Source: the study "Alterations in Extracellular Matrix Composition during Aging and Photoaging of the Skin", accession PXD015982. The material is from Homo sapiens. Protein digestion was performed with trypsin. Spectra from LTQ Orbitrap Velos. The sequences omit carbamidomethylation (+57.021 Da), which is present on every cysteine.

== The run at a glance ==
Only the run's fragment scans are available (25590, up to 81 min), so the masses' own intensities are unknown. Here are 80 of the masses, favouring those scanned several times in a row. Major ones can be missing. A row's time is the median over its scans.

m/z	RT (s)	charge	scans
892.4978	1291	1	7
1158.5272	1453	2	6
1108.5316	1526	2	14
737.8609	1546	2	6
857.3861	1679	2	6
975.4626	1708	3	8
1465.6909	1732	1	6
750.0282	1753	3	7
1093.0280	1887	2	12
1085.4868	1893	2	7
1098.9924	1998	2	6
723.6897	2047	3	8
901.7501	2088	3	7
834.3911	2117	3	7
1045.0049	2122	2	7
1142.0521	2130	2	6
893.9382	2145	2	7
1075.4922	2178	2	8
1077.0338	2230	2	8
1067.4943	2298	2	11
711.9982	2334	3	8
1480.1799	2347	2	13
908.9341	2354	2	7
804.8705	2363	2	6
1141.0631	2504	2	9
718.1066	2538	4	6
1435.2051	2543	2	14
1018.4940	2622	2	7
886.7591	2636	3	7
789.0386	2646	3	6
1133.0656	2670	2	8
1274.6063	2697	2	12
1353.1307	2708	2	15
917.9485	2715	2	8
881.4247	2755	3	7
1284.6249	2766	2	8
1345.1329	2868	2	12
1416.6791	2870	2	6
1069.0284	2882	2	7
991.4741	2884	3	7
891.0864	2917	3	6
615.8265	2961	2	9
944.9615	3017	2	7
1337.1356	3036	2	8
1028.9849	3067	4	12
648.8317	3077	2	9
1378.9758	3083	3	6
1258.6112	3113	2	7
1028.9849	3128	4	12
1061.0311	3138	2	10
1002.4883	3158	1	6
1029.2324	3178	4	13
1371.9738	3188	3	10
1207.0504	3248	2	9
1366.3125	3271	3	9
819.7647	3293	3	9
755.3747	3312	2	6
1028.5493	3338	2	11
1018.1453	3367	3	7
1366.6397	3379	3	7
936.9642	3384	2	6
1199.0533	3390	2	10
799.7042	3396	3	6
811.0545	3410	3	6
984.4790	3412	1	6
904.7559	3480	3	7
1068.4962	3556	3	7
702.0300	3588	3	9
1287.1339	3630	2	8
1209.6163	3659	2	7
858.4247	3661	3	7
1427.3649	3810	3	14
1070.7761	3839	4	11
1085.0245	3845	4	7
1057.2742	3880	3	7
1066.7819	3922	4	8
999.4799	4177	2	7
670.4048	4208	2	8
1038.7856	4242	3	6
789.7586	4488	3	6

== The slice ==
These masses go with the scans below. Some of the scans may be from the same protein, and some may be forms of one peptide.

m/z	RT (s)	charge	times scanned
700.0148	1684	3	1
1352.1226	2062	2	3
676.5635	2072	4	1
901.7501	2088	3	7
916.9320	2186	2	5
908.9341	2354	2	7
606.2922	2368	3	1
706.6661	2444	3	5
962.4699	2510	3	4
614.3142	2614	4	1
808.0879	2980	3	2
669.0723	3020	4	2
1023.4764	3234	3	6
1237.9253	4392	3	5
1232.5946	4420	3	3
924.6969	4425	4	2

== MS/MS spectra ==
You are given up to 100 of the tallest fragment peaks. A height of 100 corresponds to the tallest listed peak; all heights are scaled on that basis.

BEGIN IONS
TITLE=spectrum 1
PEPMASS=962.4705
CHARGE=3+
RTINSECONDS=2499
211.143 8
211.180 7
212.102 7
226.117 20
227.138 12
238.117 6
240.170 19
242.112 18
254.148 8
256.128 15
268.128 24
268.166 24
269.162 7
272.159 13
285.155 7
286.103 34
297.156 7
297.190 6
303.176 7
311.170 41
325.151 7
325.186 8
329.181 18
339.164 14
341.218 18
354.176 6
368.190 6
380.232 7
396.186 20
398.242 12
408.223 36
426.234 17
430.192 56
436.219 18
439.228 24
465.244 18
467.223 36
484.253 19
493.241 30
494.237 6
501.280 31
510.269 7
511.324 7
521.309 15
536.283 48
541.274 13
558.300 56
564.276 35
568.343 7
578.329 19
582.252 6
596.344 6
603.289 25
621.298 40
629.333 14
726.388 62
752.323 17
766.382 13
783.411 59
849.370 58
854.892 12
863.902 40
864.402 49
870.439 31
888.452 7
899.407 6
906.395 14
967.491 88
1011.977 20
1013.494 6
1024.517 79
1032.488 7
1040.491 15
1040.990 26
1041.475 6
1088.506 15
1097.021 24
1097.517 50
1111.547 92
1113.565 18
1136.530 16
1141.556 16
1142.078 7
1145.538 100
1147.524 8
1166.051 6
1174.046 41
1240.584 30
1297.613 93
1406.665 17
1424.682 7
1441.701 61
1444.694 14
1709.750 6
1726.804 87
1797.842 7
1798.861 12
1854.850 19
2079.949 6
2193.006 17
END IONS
Candidate sequences: not identified

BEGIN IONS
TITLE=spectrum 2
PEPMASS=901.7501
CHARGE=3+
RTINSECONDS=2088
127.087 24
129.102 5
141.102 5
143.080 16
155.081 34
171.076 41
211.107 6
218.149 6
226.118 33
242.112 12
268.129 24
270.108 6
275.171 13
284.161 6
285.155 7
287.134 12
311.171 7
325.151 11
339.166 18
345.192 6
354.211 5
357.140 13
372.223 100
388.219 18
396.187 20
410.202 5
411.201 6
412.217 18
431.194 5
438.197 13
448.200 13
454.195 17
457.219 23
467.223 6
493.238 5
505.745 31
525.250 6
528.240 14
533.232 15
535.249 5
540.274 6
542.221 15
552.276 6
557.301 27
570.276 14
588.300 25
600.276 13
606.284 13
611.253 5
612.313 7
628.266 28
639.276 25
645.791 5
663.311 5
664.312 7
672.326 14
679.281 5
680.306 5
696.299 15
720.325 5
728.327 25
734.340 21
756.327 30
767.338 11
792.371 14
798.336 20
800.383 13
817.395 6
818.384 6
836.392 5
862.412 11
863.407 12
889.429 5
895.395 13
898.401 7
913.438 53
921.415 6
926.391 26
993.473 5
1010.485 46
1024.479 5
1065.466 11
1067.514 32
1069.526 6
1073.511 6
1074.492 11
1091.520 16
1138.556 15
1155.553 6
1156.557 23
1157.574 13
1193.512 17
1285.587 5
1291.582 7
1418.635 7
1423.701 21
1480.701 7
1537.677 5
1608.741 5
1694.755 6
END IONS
Candidate sequences:
1) GAP(+15.99)GDRGEP(+15.99)GPP(+15.99)GPAGFAGPP(+15.99)GADGQPGAK [likely, 70%]
Marked peaks: {"y4": 372.223, "y10": 913.438, "y11": 1010.485, "internal GPA": 226.118, "y12": 1067.514, "y11++": 505.745, "b8": 756.327, "internal P(+15.99)GDRGE": 628.266, "y6": 557.301, "b10": 926.391, "a8": 728.327, "internal P(+15.99)GP": 268.129, "y10++": 457.219, "internal P(+15.99)GPAG": 396.187, "internal P(+15.99)GPA": 339.166, "internal PP(+15.99)GAD": 454.195, "b13": 1193.512, "internal P(+15.99)GADGQ": 542.221, "y13": 1138.556, "y7": 672.326, "internal AP(+15.99)GD": 357.140, "y9": 800.383, "internal P(+15.99)GPP(+15.99)G": 438.197, "y3": 275.171, "b3": 242.112, "internal GPP(+15.99)G": 325.151, "b24-NH3++": 1065.466, "a10": 898.401, "b16": 1418.635, "y2": 218.149, "y12-H2O++": 525.250, "y6-NH3": 540.274, "b14++": 645.791, "y4-H2O": 354.211, "y11-NH3": 993.473, "y15-NH3++": 663.311, "y20++": 889.429, "internal PP(+15.99)GPAG": 493.238, "y1-H2O": 129.102, "internal P(+15.99)GPP(+15.99)GP": 535.249}

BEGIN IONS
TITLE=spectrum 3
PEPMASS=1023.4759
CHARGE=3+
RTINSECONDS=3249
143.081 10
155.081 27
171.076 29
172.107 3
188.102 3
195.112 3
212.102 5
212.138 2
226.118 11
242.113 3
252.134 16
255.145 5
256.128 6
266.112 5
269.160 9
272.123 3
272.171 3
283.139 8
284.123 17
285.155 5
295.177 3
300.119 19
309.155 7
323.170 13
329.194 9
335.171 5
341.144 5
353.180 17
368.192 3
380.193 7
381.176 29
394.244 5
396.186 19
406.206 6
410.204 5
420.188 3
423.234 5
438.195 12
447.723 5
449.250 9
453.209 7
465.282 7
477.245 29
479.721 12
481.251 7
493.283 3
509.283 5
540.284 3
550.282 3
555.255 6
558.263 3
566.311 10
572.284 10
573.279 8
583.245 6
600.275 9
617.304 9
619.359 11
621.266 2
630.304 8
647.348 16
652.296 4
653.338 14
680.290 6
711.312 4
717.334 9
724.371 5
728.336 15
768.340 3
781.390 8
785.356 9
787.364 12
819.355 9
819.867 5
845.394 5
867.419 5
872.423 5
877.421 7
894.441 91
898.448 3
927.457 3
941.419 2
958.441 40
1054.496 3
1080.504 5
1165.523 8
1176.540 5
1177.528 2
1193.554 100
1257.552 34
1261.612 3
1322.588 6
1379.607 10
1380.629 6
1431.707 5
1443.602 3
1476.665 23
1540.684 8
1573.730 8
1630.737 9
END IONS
Candidate sequences:
1) GLPGPPGAP(+15.99)GPQGFQGPPGEP(+15.99)GEP(+15.99)GASGPM(+15.99)GPR [long shot, 20%]
2) GLPGPPGAP(+15.99)GPQGFQGPPGEP(+15.99)GEP(+15.99)GASGP(+15.99)MGPR [long shot, 15%]
Marked peaks under the best match: {"y13-CH4SO": 1193.554, "y10-CH4SO": 894.441, "y10": 958.441, "y13": 1257.552, "y16-CH4SO": 1476.665, "b8": 647.348, "y7-CH4SO": 653.338, "y10++": 479.721, "y17-CH4SO++": 787.364, "a8": 619.359, "y7": 717.334, "y18-CH4SO": 1630.737, "y3": 329.194, "y17++": 819.355, "y5": 573.279, "y9-CH4SO": 781.390, "y17-CH4SO": 1573.730, "y6": 630.304, "y16": 1540.684, "y14-CH4SO": 1322.588, "y5-CH4SO": 509.283, "y9": 845.394, "y12-CH4SO": 1080.504, "y8-CH4SO": 724.371, "b16": 1431.707, "y2-NH3": 255.145, "y10-CH4SO++": 447.723, "y15": 1443.602, "y2": 272.171, "y10-NH3": 941.419}

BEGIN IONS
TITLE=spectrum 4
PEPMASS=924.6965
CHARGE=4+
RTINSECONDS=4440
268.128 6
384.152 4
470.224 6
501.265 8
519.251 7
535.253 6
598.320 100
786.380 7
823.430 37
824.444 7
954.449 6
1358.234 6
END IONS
Candidate sequences: not identified

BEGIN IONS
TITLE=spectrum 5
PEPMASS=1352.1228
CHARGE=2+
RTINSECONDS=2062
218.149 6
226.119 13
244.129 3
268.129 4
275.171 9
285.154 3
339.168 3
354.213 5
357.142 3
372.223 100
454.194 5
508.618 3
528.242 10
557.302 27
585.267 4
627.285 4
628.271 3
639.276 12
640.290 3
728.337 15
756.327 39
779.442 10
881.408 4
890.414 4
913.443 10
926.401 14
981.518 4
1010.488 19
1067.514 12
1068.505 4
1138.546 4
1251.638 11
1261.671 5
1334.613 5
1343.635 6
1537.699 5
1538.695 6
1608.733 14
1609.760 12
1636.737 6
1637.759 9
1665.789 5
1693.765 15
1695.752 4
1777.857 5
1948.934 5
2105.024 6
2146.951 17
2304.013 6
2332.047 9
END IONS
Candidate sequences:
1) GAP(+15.99)GDRGEP(+15.99)GPP(+15.99)GPAGFAGPP(+15.99)GADGQPGAK [long shot, 35%]
Marked peaks: {"y4": 372.223, "b8": 756.327, "y6": 557.302, "y11": 1010.488, "b24": 2146.951, "a8": 728.337, "b19": 1693.765, "b10": 926.401, "a18": 1608.733, "internal QP": 226.119, "y12": 1067.514, "y10": 913.443, "b26": 2332.047, "y3": 275.171, "y2": 218.149, "b18": 1636.737, "precursor-NH3++": 1343.635, "y4-H2O": 354.213, "internal PP(+15.99)GAD": 454.194, "y20": 1777.857, "internal P(+15.99)GP": 268.129, "y13": 1138.546, "b7": 627.285, "internal P(+15.99)GDRGE": 628.271, "internal AP(+15.99)GD": 357.142, "internal P(+15.99)GPA": 339.168}

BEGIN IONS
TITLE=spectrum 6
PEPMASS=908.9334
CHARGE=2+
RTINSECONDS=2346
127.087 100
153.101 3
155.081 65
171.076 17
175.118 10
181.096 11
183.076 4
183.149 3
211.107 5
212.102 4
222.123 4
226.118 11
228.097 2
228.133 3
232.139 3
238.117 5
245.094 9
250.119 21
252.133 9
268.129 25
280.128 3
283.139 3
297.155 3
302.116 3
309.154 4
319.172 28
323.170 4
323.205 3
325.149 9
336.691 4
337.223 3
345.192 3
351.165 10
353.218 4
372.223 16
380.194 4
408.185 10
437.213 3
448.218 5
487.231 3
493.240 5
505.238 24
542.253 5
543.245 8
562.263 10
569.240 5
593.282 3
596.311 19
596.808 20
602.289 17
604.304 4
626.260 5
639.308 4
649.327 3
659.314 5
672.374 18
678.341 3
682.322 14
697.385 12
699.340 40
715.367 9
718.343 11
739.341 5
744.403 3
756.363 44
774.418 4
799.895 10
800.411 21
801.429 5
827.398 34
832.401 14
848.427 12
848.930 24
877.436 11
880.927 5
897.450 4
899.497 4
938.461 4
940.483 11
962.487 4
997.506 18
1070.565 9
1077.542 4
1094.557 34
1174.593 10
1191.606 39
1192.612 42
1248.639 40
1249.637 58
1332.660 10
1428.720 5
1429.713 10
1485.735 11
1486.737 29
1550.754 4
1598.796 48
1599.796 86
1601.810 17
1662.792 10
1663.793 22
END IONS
Candidate sequences:
1) GPP(+15.99)GPM(+15.99)GPPGLAGPPGESGR [toss-up, 60%]
2) GPP(+15.99)GP(+15.99)MGPPGLAGPPGESGR [long shot, 10%]
Marked peaks under the best match: {"a2": 127.087, "y18-CH4SO isotope": 1599.796, "b2": 155.081, "y14 isotope": 1249.637, "y18-CH4SO": 1598.796, "y8": 756.363, "y13 isotope": 1192.612, "y14": 1248.639, "y7": 699.340, "y13": 1191.606, "y9": 827.398, "y12": 1094.557, "y3": 319.172, "b3": 268.129, "y5": 505.238, "b3-H2O": 250.119, "y13++ isotope": 596.808, "y13++": 596.311, "y11": 997.506, "internal P(+15.99)G": 171.076, "y6": 602.289, "y7-NH3": 682.322, "y10": 940.483, "internal AGP": 226.118, "y17-CH4SO": 1485.735, "b7-CH4SO": 562.263, "y18": 1662.792, "y1": 175.118, "y13-NH3": 1174.593, "internal GPP": 252.133, "internal PM(+15.99)": 245.094, "b4": 325.149, "b6": 569.240, "y4": 448.218, "b7": 626.260, "internal PP(+15.99)": 211.107, "y16-CH4SO": 1428.720, "b8-CH4SO": 659.314, "y8-NH3": 739.341, "y12-NH3": 1077.542, "internal AGPP": 323.170, "internal GPPG": 309.154, "y2": 232.139, "y5-H2O": 487.231, "internal GPM(+15.99)": 302.116, "a4": 297.155}

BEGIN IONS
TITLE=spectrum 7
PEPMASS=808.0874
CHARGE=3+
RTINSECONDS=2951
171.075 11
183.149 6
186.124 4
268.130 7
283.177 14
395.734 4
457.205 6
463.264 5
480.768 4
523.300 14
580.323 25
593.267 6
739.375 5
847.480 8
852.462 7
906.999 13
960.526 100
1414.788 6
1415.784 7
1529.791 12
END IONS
Candidate sequences:
1) GPP(+15.99)GSAGAPGKDGLNGLP(+15.99)GPIGPPGPR [long shot, 30%]
2) GP(+15.99)PGSAGAPGKDGLNGLP(+15.99)GPIGPPGPR [long shot, 5%]
Marked peaks under the best match: {"y10": 960.526, "y6": 580.323, "y5": 523.300, "internal PGK": 283.177, "internal P(+15.99)G": 171.075, "y9": 847.480, "b3": 268.130, "y15 isotope": 1415.784, "y15": 1414.788, "b8-H2O": 593.267, "internal P(+15.99)GSAGA": 457.205, "y10++": 480.768, "y8++": 395.734, "internal GK": 186.124}

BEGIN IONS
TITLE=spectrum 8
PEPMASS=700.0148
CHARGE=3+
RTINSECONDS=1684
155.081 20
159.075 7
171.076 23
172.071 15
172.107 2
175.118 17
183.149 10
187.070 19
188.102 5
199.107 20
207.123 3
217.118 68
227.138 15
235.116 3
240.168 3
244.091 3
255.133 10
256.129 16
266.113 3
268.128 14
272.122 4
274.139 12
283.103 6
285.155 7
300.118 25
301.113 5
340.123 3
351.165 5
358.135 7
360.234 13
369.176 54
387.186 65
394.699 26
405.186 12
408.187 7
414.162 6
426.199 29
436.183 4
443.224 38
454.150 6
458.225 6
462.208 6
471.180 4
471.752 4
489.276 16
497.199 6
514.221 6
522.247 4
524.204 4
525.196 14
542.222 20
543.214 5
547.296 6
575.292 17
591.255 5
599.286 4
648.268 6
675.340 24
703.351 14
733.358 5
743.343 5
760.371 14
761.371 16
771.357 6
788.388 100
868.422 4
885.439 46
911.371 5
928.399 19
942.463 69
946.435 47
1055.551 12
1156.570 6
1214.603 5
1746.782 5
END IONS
Candidate sequences:
1) GEP(+15.99)GPHGIQGPIGPP(+15.99)GEEGKR [likely, 70%]
Marked peaks: {"y7": 788.388, "y9": 942.463, "b10": 946.435, "y8": 885.439, "y8++": 443.224, "y7++": 394.699, "b3": 300.118, "y6": 675.340, "internal P(+15.99)G": 171.076, "internal GP": 155.081, "b2": 187.070, "internal P(+15.99)GPHGI": 575.292, "y1": 175.118, "y4": 489.276, "b15-H2O++": 703.351, "internal P(+15.99)GP": 268.128, "y3": 360.234, "internal P(+15.99)GPH": 405.186, "y10": 1055.551, "a2": 159.075, "y7-NH3": 771.357, "b7": 648.268, "b12": 1156.570, "internal P(+15.99)GPHG": 462.208, "b8-H2O": 743.343, "b6": 591.255, "y8-NH3": 868.422, "b11++": 522.247, "a3": 272.122, "b5-H2O": 436.183, "internal PH": 235.116, "internal PH-CO": 207.123, "y3-NH3++": 172.107}

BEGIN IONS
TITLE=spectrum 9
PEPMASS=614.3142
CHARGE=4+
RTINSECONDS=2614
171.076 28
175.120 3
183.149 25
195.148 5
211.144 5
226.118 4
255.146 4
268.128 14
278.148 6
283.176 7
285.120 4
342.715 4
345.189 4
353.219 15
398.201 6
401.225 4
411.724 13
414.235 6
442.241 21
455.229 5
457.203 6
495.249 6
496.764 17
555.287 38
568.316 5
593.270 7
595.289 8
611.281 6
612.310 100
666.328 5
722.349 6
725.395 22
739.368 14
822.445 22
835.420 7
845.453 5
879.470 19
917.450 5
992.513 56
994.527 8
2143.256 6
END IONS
Candidate sequences:
1) GPP(+15.99)GSAGAPGKDGLNGLP(+15.99)GPIGP(+15.99)P(+15.99)GPR [long shot, 30%]
2) GP(+15.99)PGSAGAPGKDGLNGLP(+15.99)GPIGP(+15.99)P(+15.99)GPR [long shot, 20%]
3) GPP(+15.99)GSAGAPGKDGLNGLP(+15.99)GPIGP(+15.99)PGP(+15.99)R [long shot, 10%]
4) GP(+15.99)PGSAGAPGKDGLNGLP(+15.99)GPIGP(+15.99)PGP(+15.99)R [long shot, 5%]
Marked peaks under the best match: {"y6": 612.310, "y10": 992.513, "y5": 555.287, "internal P(+15.99)G": 171.076, "internal PI-CO": 183.149, "y8": 822.445, "y7": 725.395, "y4": 442.241, "y9": 879.470, "y10++": 496.764, "b3": 268.128, "y8++": 411.724, "y6-NH3": 595.289, "b8-H2O": 593.270, "internal PGK": 283.176, "internal PGKD": 398.201, "internal P(+15.99)GSAGA": 457.203, "y5++": 278.148, "internal KDGL": 414.235, "b8": 611.281, "y17++": 845.453, "internal PI": 211.144, "b16-H2O++": 666.328, "internal PGKDG": 455.229, "internal GAP": 226.118, "y2-NH3": 255.146, "y1": 175.120}

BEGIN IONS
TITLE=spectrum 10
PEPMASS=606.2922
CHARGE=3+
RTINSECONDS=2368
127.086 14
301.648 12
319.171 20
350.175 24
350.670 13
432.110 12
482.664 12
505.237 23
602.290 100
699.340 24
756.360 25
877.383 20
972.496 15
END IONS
Candidate sequences: no peptide assigned

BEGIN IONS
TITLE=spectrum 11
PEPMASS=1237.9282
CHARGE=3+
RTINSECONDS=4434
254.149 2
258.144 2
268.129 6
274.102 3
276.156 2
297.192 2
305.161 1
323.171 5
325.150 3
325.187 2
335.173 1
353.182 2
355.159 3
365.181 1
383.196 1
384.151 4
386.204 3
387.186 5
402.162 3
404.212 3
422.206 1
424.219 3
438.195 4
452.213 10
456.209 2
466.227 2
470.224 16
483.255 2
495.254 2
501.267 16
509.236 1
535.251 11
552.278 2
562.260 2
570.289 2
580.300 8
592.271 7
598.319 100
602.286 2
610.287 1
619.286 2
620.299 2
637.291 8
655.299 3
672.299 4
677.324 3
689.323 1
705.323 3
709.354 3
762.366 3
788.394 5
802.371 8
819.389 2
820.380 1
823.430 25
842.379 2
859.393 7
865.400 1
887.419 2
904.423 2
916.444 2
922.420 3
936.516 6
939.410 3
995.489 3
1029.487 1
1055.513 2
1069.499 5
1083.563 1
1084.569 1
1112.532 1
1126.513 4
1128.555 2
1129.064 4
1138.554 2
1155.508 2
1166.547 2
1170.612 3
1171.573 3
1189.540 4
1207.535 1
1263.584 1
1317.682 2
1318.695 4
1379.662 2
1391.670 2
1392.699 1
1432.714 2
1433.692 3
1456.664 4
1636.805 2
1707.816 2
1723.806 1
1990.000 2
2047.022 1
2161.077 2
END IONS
Candidate sequences:
1) TGDAGPVGPP(+15.99)GP(+15.99)PGP(+15.99)PGP(+15.99)PGPPSAGFDFSFLPQPPQEK [long shot, 15%]
2) TGDAGPVGP(+15.99)PGPP(+15.99)GP(+15.99)PGP(+15.99)PGPPSAGFDFSFLPQPPQEK [long shot, 15%]
3) TGDAGPVGP(+15.99)PGP(+15.99)PGPP(+15.99)GP(+15.99)PGPPSAGFDFSFLPQPPQEK [long shot, 15%]
4) TGDAGPVGP(+15.99)PGP(+15.99)PGP(+15.99)PGPP(+15.99)GPPSAGFDFSFLPQPPQEK [long shot, 15%]
Marked peaks under the best match: {"y5": 598.319, "y7": 823.430, "y4": 501.267, "internal PP(+15.99)GP(+15.99)PG": 535.251, "internal PPQE": 452.213, "b8-H2O": 637.291, "y5-H2O": 580.300, "internal GPP(+15.99)": 268.129, "y8": 936.516, "internal PQP": 323.171, "y3-NH3": 387.186, "b5-H2O": 384.151, "b14": 1189.540, "internal P(+15.99)GP(+15.99)PG": 438.195, "b17": 1456.664, "y21++ isotope": 1129.064, "y11 isotope": 1318.695, "b8": 655.299, "internal PQE": 355.159, "b3": 274.102, "y6-NH3": 709.354, "b11": 922.420, "b5": 402.162, "y10": 1170.612, "y3-H2O": 386.204, "y3": 404.212, "internal PQPPQE": 677.324, "internal GPP(+15.99)G": 325.150, "y2": 276.156, "y11": 1317.682, "y21++": 1128.555, "y12": 1432.714, "b11-H2O": 904.423, "y4-H2O": 483.255, "internal AGPV": 325.187, "y2-H2O": 258.144, "y14": 1636.805, "y15": 1707.816, "internal GPV": 254.149, "internal PPSA": 353.182, "internal PGP(+15.99)P": 365.181, "b20": 1723.806, "y9 isotope": 1084.569, "b10": 865.400, "y9": 1083.563}

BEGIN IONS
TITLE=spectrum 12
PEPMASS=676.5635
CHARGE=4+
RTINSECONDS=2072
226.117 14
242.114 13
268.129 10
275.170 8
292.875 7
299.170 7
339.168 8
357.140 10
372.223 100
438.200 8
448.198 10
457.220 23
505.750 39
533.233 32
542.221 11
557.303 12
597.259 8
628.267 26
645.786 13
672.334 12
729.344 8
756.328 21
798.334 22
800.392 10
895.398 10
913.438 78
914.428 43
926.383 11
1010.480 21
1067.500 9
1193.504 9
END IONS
Candidate sequences:
1) GAP(+15.99)GDRGEP(+15.99)GPP(+15.99)GPAGFAGPP(+15.99)GADGQPGAK [long shot, 35%]
Marked peaks: {"y4": 372.223, "y10": 913.438, "y11++": 505.750, "internal P(+15.99)GDRGE": 628.267, "y10++": 457.220, "y11": 1010.480, "b8": 756.328, "internal QP": 226.117, "b3": 242.114, "b14++": 645.786, "y6": 557.303, "y7": 672.334, "b10": 926.383, "internal P(+15.99)GADGQ": 542.221, "internal AP(+15.99)GD": 357.140, "y9": 800.392, "internal P(+15.99)GP": 268.129, "b13": 1193.504, "y12": 1067.500, "b13++": 597.259, "y3": 275.170, "internal P(+15.99)GPP(+15.99)G": 438.200, "internal P(+15.99)GPA": 339.168}

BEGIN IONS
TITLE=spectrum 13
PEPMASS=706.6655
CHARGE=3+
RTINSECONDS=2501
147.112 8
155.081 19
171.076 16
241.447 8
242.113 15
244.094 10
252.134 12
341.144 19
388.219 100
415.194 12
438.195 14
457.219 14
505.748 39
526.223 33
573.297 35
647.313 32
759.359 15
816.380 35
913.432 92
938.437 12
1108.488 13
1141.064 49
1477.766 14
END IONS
Candidate sequences:
1) GEPGPP(+15.99)GPAGFAGPPGADGQP(+15.99)GAK [long shot, 30%]
Marked peaks: {"y4": 388.219, "y10": 913.432, "y11++": 505.748, "y9": 816.380, "y6": 573.297, "internal PGADGQ": 526.223, "internal PG": 155.081, "b4": 341.144, "internal P(+15.99)G": 171.076, "y8": 759.359, "internal QP(+15.99)": 242.113, "y10++": 457.219, "b5": 438.195, "internal PGP": 252.134, "internal GAD": 244.094, "y1": 147.112}

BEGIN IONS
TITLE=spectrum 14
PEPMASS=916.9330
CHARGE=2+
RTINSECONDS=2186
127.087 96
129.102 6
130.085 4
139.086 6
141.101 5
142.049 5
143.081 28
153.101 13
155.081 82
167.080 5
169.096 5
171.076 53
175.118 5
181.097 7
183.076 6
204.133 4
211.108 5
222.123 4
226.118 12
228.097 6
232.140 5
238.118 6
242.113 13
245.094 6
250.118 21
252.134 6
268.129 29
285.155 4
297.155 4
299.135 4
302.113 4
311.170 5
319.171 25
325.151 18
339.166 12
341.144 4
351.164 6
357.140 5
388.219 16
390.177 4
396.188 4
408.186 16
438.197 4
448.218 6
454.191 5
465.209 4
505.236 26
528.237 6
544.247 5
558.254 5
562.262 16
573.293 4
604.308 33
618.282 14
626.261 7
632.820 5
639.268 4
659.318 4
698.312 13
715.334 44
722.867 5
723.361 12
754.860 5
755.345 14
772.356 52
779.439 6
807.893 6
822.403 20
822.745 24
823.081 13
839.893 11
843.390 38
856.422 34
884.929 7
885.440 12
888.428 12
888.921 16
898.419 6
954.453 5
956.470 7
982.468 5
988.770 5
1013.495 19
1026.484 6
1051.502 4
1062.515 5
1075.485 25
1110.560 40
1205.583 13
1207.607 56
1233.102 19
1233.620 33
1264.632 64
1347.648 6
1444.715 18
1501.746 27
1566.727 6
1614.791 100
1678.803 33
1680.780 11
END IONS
Candidate sequences:
1) GPP(+15.99)GP(+15.99)MGPPGLAGPP(+15.99)GESGR [toss-up, 50%]
2) GPP(+15.99)GPM(+15.99)GPPGLAGPP(+15.99)GESGR [long shot, 20%]
Marked peaks under the best match: {"a2": 127.087, "b2": 155.081, "y14": 1264.632, "y13": 1207.607, "internal P(+15.99)G": 171.076, "y8": 772.356, "y7": 715.334, "y12": 1110.560, "y9": 843.390, "y13++": 604.308, "y18": 1678.803, "b3": 268.129, "internal P(+15.99)G-CO": 143.081, "y5": 505.236, "y3": 319.171, "b3-H2O": 250.118, "y11": 1013.495, "b4": 325.151, "y6": 618.282, "y7-NH3": 698.312, "internal AGPP(+15.99)": 339.166, "y19++": 888.428, "internal AGP": 226.118, "y18++": 839.893, "y10": 956.470, "b7": 626.261, "y4": 448.218, "internal P(+15.99)M": 245.094, "internal GPP": 252.134, "y16++": 754.860, "y1": 175.118, "y14++": 632.820, "internal PP(+15.99)": 211.108, "y2": 232.140, "a4": 297.155, "b5": 438.197}

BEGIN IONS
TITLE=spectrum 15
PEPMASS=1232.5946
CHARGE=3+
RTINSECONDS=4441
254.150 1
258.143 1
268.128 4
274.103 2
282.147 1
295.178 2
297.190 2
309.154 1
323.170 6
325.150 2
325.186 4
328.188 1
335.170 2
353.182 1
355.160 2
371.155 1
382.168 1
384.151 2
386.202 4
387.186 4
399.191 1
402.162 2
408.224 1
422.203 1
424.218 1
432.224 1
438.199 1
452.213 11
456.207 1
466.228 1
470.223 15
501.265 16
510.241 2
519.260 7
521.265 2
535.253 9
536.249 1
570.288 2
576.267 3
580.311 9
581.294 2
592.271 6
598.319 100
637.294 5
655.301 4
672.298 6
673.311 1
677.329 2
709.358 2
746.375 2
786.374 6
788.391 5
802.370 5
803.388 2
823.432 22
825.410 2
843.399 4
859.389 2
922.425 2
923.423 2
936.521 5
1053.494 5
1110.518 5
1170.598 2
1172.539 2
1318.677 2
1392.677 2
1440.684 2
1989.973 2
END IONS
Candidate sequences:
1) TGDAGPVGPP(+15.99)GPP(+15.99)GPPGP(+15.99)PGPPSAGFDFSFLPQPPQEK [long shot, 15%]
2) TGDAGPVGP(+15.99)PGPP(+15.99)GPPGPP(+15.99)GPPSAGFDFSFLPQPPQEK [long shot, 15%]
Marked peaks under the best match: {"y5": 598.319, "y7": 823.432, "y4": 501.265, "internal PPQE": 452.213, "y5-H2O": 580.311, "internal PP(+15.99)GPP(+15.99)G": 535.253, "internal PP(+15.99)GPPG": 519.260, "internal PQP": 323.170, "y8": 936.521, "b8-H2O": 637.294, "internal GPP(+15.99)": 268.128, "y3-NH3": 387.186, "b8": 655.301, "y3-H2O": 386.202, "internal AGPV": 325.186, "b5-H2O": 384.151, "b11 isotope": 923.423, "b17": 1440.684, "internal PQE": 355.160, "b11": 922.425, "y10": 1170.598, "b3": 274.103, "y6-NH3": 709.358, "b5": 402.162, "y5-NH3": 581.294, "internal PQPPQE": 677.329, "internal GPP(+15.99)G": 325.150, "internal GPV": 254.150, "internal P(+15.99)GPPG": 422.203, "internal P(+15.99)GPP(+15.99)G": 438.199, "internal PPS": 282.147, "internal GPPG": 309.154, "internal PPSA": 353.182, "y2-H2O": 258.143}

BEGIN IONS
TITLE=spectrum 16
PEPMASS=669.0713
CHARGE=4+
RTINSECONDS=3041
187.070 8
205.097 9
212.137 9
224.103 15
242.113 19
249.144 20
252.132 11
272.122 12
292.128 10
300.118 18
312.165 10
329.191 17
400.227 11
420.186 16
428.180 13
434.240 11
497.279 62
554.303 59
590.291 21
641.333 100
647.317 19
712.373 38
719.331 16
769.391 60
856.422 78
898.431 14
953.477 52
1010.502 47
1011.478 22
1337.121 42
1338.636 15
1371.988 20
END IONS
Candidate sequences:
1) GFSGLQGPPGPPGSP(+15.99)GEQGPSGASGPAGPR [toss-up, 55%]
2) GFSGLQGPPGPP(+15.99)GSPGEQGPSGASGPAGPR [long shot, 10%]
Marked peaks under the best match: {"y7": 641.333, "y10": 856.422, "y5": 497.279, "y9": 769.391, "y6": 554.303, "y11": 953.477, "y12": 1010.502, "y8": 712.373, "b6": 590.291, "y5++": 249.144, "internal PGS": 242.113, "b7": 647.317, "internal P(+15.99)GE": 300.118, "y3": 329.191, "y16++": 719.331, "internal PGS-H2O": 224.103, "b10": 898.431, "internal GPP": 252.132, "y4": 400.227, "y3-NH3": 312.165, "b3": 292.128, "b2": 205.097, "internal GE": 187.070}

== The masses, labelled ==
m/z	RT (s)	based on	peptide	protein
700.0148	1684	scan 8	GEP(+15.99)GPHGIQGPIGPP(+15.99)GEEGKR (uncertain)	COL5A2, if the peptide is right
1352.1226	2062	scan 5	GAP(+15.99)GDRGEP(+15.99)GPP(+15.99)GPAGFAGPP(+15.99)GADGQPGAK (only a guess)	COL1A1, if the peptide is right
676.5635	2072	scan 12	GAP(+15.99)GDRGEP(+15.99)GPP(+15.99)GPAGFAGPP(+15.99)GADGQPGAK (only a guess)	COL1A1, if the peptide is right
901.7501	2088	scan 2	GAP(+15.99)GDRGEP(+15.99)GPP(+15.99)GPAGFAGPP(+15.99)GADGQPGAK (uncertain)	COL1A1, if the peptide is right
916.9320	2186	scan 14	GPP(+15.99)GP(+15.99)MGPPGLAGPP(+15.99)GESGR (uncertain)	COL1A1, if the peptide is right
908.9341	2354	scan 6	GPP(+15.99)GPM(+15.99)GPPGLAGPPGESGR (uncertain)	COL1A1, if the peptide is right
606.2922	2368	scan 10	unassigned	-
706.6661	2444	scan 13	GEPGPP(+15.99)GPAGFAGPPGADGQP(+15.99)GAK (only a guess)	COL1A1, if the peptide is right
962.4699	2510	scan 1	unassigned	-
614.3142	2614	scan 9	GPP(+15.99)GSAGAPGKDGLNGLP(+15.99)GPIGP(+15.99)P(+15.99)GPR (only a guess)	COL1A1, if the peptide is right
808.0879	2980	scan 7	GPP(+15.99)GSAGAPGKDGLNGLP(+15.99)GPIGPPGPR (only a guess)	COL1A1, if the peptide is right
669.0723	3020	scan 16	GFSGLQGPPGPPGSP(+15.99)GEQGPSGASGPAGPR (uncertain)	COL1A1, if the peptide is right
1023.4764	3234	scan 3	GLPGPPGAP(+15.99)GPQGFQGPPGEP(+15.99)GEP(+15.99)GASGPM(+15.99)GPR (only a guess)	COL1A1, if the peptide is right
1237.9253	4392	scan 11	TGDAGPVGPP(+15.99)GP(+15.99)PGP(+15.99)PGP(+15.99)PGPPSAGFDFSFLPQPPQEK (only a guess)	COL1A1, if the peptide is right
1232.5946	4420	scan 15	TGDAGPVGPP(+15.99)GPP(+15.99)GPPGP(+15.99)PGPPSAGFDFSFLPQPPQEK (only a guess)	COL1A1, if the peptide is right
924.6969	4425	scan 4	unassigned	-